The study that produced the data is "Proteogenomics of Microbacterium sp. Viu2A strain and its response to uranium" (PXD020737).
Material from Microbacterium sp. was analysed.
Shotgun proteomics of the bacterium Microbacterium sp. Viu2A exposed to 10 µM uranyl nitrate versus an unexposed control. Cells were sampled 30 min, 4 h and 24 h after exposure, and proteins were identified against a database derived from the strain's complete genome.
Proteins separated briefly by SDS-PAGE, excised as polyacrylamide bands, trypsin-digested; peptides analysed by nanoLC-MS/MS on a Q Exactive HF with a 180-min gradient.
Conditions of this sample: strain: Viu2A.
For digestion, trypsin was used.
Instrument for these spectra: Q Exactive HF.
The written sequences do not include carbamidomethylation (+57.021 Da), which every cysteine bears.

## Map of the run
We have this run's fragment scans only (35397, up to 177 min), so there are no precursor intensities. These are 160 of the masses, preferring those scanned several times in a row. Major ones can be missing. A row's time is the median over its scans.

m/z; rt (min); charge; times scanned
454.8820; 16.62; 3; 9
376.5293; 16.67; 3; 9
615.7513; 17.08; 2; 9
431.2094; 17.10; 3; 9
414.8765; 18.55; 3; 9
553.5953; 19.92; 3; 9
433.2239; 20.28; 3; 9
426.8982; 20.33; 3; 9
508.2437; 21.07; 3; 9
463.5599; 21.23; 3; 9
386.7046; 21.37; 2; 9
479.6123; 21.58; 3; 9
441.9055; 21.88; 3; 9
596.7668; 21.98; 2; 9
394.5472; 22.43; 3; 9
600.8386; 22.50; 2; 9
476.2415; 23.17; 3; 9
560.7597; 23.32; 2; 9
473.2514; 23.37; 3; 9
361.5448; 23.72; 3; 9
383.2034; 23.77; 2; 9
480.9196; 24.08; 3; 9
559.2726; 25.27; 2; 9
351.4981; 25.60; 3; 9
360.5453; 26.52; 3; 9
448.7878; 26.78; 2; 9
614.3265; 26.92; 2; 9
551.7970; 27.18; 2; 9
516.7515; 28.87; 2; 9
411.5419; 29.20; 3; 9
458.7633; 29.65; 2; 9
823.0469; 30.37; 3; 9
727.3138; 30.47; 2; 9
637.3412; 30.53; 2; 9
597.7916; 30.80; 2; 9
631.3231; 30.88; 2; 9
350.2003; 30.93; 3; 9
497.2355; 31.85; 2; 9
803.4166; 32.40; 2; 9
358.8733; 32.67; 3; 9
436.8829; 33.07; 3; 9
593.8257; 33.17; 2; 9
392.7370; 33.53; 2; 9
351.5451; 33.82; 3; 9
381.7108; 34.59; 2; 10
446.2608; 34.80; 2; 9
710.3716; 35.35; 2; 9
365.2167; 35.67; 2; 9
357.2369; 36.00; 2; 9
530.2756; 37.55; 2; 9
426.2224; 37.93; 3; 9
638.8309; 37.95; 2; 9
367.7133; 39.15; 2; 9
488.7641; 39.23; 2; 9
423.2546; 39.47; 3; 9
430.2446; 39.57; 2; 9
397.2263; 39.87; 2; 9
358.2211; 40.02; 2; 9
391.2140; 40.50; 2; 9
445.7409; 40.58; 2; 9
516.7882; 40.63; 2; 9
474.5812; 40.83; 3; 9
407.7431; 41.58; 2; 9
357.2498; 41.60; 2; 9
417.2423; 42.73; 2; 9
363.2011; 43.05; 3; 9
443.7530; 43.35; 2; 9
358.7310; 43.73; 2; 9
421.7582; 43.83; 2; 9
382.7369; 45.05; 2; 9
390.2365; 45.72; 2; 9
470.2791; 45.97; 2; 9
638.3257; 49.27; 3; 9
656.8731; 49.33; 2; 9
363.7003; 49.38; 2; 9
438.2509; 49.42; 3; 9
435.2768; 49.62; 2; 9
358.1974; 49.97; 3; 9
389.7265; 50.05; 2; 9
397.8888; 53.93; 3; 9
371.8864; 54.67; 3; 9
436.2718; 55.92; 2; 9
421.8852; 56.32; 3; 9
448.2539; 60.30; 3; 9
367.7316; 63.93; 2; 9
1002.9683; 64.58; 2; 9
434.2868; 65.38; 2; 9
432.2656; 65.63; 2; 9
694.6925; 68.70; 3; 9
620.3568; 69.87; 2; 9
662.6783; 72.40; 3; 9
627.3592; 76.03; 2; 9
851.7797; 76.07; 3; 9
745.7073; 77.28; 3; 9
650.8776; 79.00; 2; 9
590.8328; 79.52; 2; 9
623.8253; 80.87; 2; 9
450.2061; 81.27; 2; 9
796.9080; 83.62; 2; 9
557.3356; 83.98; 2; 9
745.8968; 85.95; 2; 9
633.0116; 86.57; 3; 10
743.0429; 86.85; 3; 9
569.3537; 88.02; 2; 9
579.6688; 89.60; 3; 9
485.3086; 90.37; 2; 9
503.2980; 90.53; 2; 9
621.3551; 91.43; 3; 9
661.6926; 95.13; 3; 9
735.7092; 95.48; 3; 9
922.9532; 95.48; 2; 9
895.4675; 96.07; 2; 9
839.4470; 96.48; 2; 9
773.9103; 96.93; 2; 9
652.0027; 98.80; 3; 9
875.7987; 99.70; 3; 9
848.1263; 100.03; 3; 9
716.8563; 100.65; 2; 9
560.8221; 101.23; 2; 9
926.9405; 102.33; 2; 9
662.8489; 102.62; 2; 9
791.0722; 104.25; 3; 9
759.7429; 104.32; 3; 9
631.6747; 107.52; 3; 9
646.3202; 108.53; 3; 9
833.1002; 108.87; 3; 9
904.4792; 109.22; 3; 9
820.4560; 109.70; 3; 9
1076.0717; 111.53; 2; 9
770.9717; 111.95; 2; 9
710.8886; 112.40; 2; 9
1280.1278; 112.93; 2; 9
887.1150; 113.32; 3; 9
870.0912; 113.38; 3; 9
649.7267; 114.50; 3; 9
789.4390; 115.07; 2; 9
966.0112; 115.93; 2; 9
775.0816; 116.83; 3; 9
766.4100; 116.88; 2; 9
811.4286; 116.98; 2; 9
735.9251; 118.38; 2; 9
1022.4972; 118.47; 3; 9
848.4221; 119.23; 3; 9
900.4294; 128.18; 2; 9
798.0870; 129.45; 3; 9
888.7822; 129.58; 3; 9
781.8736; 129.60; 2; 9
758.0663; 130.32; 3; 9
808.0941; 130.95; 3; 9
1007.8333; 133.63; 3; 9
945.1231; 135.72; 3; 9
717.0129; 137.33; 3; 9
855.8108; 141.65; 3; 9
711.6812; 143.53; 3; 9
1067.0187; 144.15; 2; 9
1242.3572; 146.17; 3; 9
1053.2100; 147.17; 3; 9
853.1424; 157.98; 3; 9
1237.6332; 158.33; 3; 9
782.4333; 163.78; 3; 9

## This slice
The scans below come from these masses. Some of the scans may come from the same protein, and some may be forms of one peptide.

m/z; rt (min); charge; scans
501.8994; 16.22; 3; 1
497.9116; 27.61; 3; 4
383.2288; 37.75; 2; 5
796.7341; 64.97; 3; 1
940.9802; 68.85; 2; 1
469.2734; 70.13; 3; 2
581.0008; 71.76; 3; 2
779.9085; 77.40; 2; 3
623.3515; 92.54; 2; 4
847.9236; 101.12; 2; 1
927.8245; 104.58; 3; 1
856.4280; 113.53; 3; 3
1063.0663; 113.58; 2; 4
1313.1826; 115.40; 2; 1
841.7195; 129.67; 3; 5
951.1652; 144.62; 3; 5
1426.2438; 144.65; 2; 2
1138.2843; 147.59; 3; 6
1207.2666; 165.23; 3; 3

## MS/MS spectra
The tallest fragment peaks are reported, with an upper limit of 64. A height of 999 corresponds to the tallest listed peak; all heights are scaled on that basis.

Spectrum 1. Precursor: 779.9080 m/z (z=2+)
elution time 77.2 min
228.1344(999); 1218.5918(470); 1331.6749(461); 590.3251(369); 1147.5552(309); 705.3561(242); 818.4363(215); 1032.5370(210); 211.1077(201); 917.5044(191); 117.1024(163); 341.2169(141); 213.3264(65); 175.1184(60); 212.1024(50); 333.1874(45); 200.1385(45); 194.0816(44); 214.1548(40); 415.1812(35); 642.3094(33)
Likeliest peptide: VQIADDVIDGSISAR, 90%
Annotated peaks: y1 (175.1184), y3 (333.1874), y6 (590.3251), y7 (705.3561), y8 (818.4363), y9 (917.5044), y10 (1032.5370), y11 (1147.5552), y12 (1218.5918), y13 (1331.6749), b2 (228.1344), b3 (341.2169), b6 (642.3094), b2-NH3 (211.1077), a2 (200.1385), IADD internal (415.1812)

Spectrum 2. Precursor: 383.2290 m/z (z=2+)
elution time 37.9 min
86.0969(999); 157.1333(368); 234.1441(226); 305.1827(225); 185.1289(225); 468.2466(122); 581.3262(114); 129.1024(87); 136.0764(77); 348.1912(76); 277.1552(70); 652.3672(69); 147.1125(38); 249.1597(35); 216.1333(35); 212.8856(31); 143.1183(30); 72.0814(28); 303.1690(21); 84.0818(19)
Likeliest peptide: LALYASK, 99%
Annotated peaks: y1 (147.1125), y2 (234.1441), y3 (305.1827), y4 (468.2466), y5 (581.3262), y6 (652.3672), b2 (185.1289), y1-H2O (129.1024), y2-H2O (216.1333), a2 (157.1333), LY-CO internal (249.1597), LY internal (277.1552), ALY internal (348.1912), Imm-K-NH3 (84.0818), Imm-L/I (86.0969), Imm-Y (136.0764)

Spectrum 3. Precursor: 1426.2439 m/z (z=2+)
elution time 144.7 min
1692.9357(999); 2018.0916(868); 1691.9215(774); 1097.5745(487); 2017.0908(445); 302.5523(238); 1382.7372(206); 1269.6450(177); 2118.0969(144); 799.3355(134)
Likeliest peptide: IADAYAETPDLPVLLTAPYFTEAITR, 60%
Annotated peaks: y9 (1097.5745), y11 (1269.6450), y12 (1382.7372), y15 (1691.9215), y18 (2017.0908), y15 13C (1692.9357), y18 13C (2018.0916)

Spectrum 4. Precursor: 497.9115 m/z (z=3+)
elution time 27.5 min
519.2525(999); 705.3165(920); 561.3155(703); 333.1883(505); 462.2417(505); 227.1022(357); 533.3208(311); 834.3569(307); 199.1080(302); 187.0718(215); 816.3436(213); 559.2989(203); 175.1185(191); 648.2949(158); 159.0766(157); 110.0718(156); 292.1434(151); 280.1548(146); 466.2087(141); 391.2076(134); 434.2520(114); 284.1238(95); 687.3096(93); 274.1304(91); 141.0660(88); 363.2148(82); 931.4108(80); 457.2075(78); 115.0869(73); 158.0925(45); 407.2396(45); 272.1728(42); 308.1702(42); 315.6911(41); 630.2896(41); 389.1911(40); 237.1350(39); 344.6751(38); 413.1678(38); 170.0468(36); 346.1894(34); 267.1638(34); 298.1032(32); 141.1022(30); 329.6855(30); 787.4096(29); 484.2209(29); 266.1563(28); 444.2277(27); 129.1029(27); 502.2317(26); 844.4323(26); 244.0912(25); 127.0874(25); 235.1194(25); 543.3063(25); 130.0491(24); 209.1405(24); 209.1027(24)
Likeliest peptide: GPHVAVPEGEGEGTR, 99%
Annotated peaks: y1 (175.1185), y3 (333.1883), y5 (519.2525), y6 (648.2949), y7 (705.3165), y8 (834.3569), y9 (931.4108), y9++ (466.2087), b3 (292.1434), b4 (391.2076), b5 (462.2417), b6 (561.3155), b7++ (329.6855), b8 (787.4096), b9 (844.4323), y1-NH3 (158.0925), y6-H2O (630.2896), y7-H2O (687.3096), y8-H2O (816.3436), y9-H2O++ (457.2075), b3-H2O (274.1304), b6-H2O (543.3063), a2 (127.0874), a4 (363.2148), a5 (434.2520), a6 (533.3208), GT-H2O internal (141.0660), GT internal (159.0766), EG internal (187.0718), PE-CO internal (199.1080), HV-CO internal (209.1405), PE internal (227.1022), PH internal (235.1194), HV internal (237.1350), GEG internal (244.0912), PEG internal (284.1238), HVA internal (308.1702), HVAV internal (407.2396), PEGE internal (413.1678), Imm-H (110.0718)

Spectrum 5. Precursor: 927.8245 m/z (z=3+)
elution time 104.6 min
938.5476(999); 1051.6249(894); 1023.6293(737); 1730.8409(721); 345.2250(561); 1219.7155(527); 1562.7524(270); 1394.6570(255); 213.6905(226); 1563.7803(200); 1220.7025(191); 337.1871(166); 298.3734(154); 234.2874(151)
Likeliest peptide: RVVIAAAEAGIPAPAFSSSLSYYDGIR, 60%
Annotated peaks: y3 (345.2250), y12 (1394.6570), y14 (1562.7524), y16 (1730.8409), b10 (938.5476), b11 (1051.6249), b13 (1219.7155), a11 (1023.6293), PAPA internal (337.1871)

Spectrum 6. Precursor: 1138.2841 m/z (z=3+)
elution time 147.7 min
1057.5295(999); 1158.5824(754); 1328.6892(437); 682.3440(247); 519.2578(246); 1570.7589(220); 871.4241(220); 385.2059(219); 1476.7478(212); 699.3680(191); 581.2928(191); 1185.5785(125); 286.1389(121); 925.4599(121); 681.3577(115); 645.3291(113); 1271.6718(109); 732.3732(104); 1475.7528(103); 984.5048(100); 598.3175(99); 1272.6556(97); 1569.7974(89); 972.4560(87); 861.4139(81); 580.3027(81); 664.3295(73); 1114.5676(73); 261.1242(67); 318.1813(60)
Likeliest peptide: none found

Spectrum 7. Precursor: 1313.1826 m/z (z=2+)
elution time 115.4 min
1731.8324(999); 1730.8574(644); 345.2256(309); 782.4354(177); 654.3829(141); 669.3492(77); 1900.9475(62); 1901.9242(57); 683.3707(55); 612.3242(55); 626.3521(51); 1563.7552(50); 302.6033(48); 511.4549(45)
Likeliest peptide: VVIAAAEAGIPAPAFSSSLSYYDGIR, 60%
Annotated peaks: y3 (345.2256), y18 (1900.9475), b7 (654.3829), b9 (782.4354)

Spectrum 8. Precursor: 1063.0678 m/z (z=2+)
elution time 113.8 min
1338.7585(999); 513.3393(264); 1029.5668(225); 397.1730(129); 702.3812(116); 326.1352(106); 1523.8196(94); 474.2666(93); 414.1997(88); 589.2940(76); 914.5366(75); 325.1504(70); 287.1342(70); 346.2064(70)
Likeliest peptide: QVDASTGQPLVDVILDQAGAK, 90%
Annotated peaks: y4 (346.2064), y5 (474.2666), y6 (589.2940), y7 (702.3812), y9 (914.5366), y10 (1029.5668), y13 (1338.7585), y15 (1523.8196), b4 (414.1997), b3-H2O (325.1504), b3-NH3 (326.1352), b4-NH3 (397.1730), TGQ internal (287.1342)

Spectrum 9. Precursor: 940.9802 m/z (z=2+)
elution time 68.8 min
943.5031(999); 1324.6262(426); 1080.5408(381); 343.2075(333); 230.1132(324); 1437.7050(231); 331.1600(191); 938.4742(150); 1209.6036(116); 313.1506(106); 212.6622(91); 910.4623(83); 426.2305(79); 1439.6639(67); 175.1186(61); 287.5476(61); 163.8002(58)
Likeliest peptide: TQTLLDEHPEAGFVPAR, 99%
Annotated peaks: y1 (175.1186), y3 (343.2075), y9 (943.5031), y10 (1080.5408), y11 (1209.6036), y12 (1324.6262), y13 (1437.7050), b2 (230.1132), b3 (331.1600), b13 (1439.6639), b3-H2O (313.1506), b4-H2O (426.2305)

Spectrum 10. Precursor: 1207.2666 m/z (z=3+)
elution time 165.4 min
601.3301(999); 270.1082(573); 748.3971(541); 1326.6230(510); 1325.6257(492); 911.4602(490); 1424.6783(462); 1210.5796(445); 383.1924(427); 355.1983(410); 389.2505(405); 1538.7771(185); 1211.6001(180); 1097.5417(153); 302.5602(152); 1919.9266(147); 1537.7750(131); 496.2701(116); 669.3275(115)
Likeliest peptide: AGGPTDAVIDSLVEVFEPGDIIVDGGNAYFPDTIR, 90%
Annotated peaks: y3 (389.2505), y5 (601.3301), y6 (748.3971), y7 (911.4602), y11 (1210.5796), y12 (1325.6257), y13 (1424.6783), y14 (1537.7750), y18 (1919.9266), b8 (669.3275), b12 (1097.5417), PGD internal (270.1082), PGDI internal (383.1924), y12 13C (1326.6230), y14 13C (1538.7771)

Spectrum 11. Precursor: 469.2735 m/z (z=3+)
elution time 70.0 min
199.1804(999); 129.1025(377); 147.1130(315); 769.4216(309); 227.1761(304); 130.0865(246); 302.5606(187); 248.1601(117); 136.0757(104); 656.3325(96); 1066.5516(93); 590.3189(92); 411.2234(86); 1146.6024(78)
Likeliest peptide: ILLGVDRLDYTK, 90%
Annotated peaks: y1 (147.1130), y2 (248.1601), y3 (411.2234), y9 (1066.5516), y10++ (590.3189), b2 (227.1761), y1-H2O (129.1025), y1-NH3 (130.0865), a2 (199.1804), Imm-Y (136.0757)

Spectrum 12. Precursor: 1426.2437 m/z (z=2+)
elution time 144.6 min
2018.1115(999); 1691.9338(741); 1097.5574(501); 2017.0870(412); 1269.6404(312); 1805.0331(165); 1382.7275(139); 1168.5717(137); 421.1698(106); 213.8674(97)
Likeliest peptide: IADAYAETPDLPVLLTAPYFTEAITR, 60%
Annotated peaks: y9 (1097.5574), y11 (1269.6404), y12 (1382.7275), y15 (1691.9338), y16 (1805.0331), y18 (2017.0870), ADAY internal (421.1698)

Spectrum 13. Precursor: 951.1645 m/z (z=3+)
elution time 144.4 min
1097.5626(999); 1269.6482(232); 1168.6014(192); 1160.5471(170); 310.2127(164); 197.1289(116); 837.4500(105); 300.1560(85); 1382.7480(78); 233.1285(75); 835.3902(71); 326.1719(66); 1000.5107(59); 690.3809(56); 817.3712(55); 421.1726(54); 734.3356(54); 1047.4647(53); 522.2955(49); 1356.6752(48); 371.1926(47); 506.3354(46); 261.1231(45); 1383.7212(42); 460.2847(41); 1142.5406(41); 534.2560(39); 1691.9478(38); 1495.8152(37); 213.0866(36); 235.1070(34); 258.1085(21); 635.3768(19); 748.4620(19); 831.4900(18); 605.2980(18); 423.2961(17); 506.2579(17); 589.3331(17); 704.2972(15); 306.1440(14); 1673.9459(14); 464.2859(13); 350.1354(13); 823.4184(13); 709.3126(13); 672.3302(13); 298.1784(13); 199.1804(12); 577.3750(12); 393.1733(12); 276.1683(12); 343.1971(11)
Likeliest peptide: IADAYAETPDLPVLLTAPYFTEAITR, 99%
Annotated peaks: y2 (276.1683), y4 (460.2847), y5 (589.3331), y6 (690.3809), y7 (837.4500), y8 (1000.5107), y9 (1097.5626), y10 (1168.6014), y11 (1269.6482), y12 (1382.7480), y13 (1495.8152), y15 (1691.9478), b3 (300.1560), b4 (371.1926), b5 (534.2560), b6 (605.2980), b7 (734.3356), b8 (835.3902), b10 (1047.4647), b11 (1160.5471), b13 (1356.6752), y15-H2O (1673.9459), b8-H2O (817.3712), b11-H2O (1142.5406), a4 (343.1971), a5 (506.2579), PV internal (197.1289), PD internal (213.0866), PY-CO internal (233.1285), AY internal (235.1070), ADA internal (258.1085), PY internal (261.1231), AYA internal (306.1440), LPV internal (310.2127), PDL internal (326.1719), DAY internal (350.1354), ADAY internal (421.1726), LPVL internal (423.2961), PDLPV internal (522.2955), PDLPVL internal (635.3768)

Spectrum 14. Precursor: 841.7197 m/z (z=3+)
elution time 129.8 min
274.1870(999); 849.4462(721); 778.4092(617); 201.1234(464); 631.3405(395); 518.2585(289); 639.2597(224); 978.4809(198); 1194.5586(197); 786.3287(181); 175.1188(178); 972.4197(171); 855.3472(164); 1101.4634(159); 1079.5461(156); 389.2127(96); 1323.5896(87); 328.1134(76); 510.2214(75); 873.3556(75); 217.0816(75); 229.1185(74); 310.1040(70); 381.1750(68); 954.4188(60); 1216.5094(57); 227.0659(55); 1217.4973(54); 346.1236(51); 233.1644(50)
Likeliest peptide: DLPGPEEEFSVEDTEAFIEDVR, 99%
Annotated peaks: y1 (175.1188), y2 (274.1870), y3 (389.2127), y4 (518.2585), y5 (631.3405), y6 (778.4092), y7 (849.4462), y8 (978.4809), y9 (1079.5461), y10 (1194.5586), y11 (1323.5896), b2 (229.1185), b10 (1101.4634), a2 (201.1234), DT internal (217.0816), EDT-H2O internal (328.1134), EDT internal (346.1236), PGPE internal (381.1750), PGPEE internal (510.2214), PGPEEE internal (639.2597)

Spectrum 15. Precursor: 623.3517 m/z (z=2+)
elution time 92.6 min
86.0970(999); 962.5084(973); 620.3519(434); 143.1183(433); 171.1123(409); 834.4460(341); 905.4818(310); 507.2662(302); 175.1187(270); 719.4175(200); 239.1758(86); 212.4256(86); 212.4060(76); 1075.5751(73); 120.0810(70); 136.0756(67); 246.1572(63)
Likeliest peptide: GLLGADVIGFQR, 99%
Annotated peaks: y1 (175.1187), y4 (507.2662), y5 (620.3519), y6 (719.4175), y7 (834.4460), y8 (905.4818), y9 (962.5084), b2 (171.1123), a2 (143.1183), Imm-L/I (86.0970), Imm-F (120.0810)

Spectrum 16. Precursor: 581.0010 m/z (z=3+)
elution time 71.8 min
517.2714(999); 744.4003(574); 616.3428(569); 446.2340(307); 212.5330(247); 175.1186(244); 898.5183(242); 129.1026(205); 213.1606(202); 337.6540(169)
Likeliest peptide: LKVEDVTLVQVASPSR, 90%
Annotated peaks: y1 (175.1186), y4 (446.2340), y5 (517.2714), y6 (616.3428), y7 (744.4003), b8 (898.5183), LV internal (213.1606)

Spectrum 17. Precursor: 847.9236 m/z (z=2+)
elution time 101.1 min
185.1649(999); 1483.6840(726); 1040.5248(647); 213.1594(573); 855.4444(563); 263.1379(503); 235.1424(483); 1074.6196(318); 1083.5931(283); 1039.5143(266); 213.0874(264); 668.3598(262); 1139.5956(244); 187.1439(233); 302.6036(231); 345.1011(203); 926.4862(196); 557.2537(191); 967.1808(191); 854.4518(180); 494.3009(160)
Likeliest peptide: VLDNDVNAWSSSFLK, 90%
Annotated peaks: y4 (494.3009), y6 (668.3598), y7 (854.4518), y9 (1039.5143), b2 (213.1594), b5 (557.2537), a2 (185.1649), DND internal (345.1011)

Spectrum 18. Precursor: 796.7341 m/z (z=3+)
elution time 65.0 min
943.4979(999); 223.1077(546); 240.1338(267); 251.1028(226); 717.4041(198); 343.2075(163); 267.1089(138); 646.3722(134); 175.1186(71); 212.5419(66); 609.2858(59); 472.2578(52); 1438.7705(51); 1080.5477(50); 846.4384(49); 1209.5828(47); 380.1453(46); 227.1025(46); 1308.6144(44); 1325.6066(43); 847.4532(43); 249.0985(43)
Compared with scan 9, the neutral mass is about 507.23 Da heavier. Recurring here: scan 9's y1, y3, y9, y10 and y11.
Likeliest peptide: SYEKTQTLLDEHPEAGFVPAR, 99%
Annotated peaks: y1 (175.1186), y3 (343.2075), y6 (646.3722), y7 (717.4041), y8 (846.4384), y9 (943.4979), y9++ (472.2578), y10 (1080.5477), y11 (1209.5828), b2 (251.1028), b3 (380.1453), b5 (609.2858), b11 (1308.6144), a2 (223.1077), PE internal (227.1025), EH-H2O internal (249.0985), EH internal (267.1089)

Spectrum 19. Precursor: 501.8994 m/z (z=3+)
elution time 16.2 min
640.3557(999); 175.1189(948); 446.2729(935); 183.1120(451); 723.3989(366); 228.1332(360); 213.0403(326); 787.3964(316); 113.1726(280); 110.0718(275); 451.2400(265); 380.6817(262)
Likeliest peptide: INGDTDTM[Oxidation]GHSAIR, 90%
Annotated peaks: y1 (175.1189), y4 (446.2729), y6 (640.3557), y7 (787.3964), b2 (228.1332), Imm-H (110.0718)

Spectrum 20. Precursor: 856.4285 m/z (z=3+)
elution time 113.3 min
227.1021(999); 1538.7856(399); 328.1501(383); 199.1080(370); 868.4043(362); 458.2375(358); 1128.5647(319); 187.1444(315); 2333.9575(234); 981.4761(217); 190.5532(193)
Likeliest peptide: VTPETMALADPEAIFIHCLPADR, 60%
Annotated peaks: y4 (458.2375), y7 (868.4043), y9 (1128.5647), y13 (1538.7856), TPE internal (328.1501)

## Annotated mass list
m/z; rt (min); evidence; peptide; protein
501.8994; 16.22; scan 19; INGDTDTM[Oxidation]GHSAIR; Trehalose-6-phosphate synthase (A0A4Y4B6B2)
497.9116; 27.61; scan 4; GPHVAVPEGEGEGTR; Trehalose-6-phosphate synthase (A0A4Y4B6B2)
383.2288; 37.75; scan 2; LALYASK; gnd
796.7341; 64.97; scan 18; SYEKTQTLLDEHPEAGFVPAR; gnd
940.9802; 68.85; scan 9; TQTLLDEHPEAGFVPAR; gnd
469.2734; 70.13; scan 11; ILLGVDRLDYTK; Trehalose-6-phosphate synthase (A0A4Y4B6B2)
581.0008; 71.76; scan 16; LKVEDVTLVQVASPSR; Trehalose-6-phosphate synthase (A0A4Y4B6B2)
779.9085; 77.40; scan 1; VQIADDVIDGSISAR; atpH
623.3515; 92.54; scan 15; GLLGADVIGFQR; Trehalose-6-phosphate synthase (A0A4Y4B6B2)
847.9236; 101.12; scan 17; VLDNDVNAWSSSFLK; Trehalose-6-phosphate synthase (A0A4Y4B6B2)
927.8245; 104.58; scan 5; RVVIAAAEAGIPAPAFSSSLSYYDGIR (uncertain); gnd, if the peptide is right
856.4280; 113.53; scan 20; VTPETMALADPEAIFIHCLPADR (uncertain); argF, if the peptide is right
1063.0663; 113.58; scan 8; QVDASTGQPLVDVILDQAGAK; gnd
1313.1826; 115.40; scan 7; VVIAAAEAGIPAPAFSSSLSYYDGIR (uncertain); gnd, if the peptide is right
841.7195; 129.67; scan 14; DLPGPEEEFSVEDTEAFIEDVR; gnd
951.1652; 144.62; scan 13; IADAYAETPDLPVLLTAPYFTEAITR; gnd
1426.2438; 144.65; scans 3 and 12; IADAYAETPDLPVLLTAPYFTEAITR (uncertain); gnd, if the peptide is right
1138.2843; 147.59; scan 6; unknown; -
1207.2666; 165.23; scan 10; AGGPTDAVIDSLVEVFEPGDIIVDGGNAYFPDTIR; gnd

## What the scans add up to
- Scans 2, 8, 9, 10, 13, 14 and 18: 7 peptides of 6-phosphogluconate dehydrogenase, decarboxylating (gnd, A0A4Y4B400, Microbacterium maritypicum). These scans cover residues 38-58, 79-113, 243-263, 304-332 and 377-402 of its 482 residues. Scans 3, 5, 7 and 12 may belong here too.
- Scans 4, 11, 15, 16, 17 and 19: 6 peptides of Trehalose-6-phosphate synthase (F6W70_07170, A0A4Y4B6B2, Microbacterium maritypicum). These scans cover residues 183-194, 215-229, 271-282, 300-315, 335-348 and 448-462 of its 470 residues.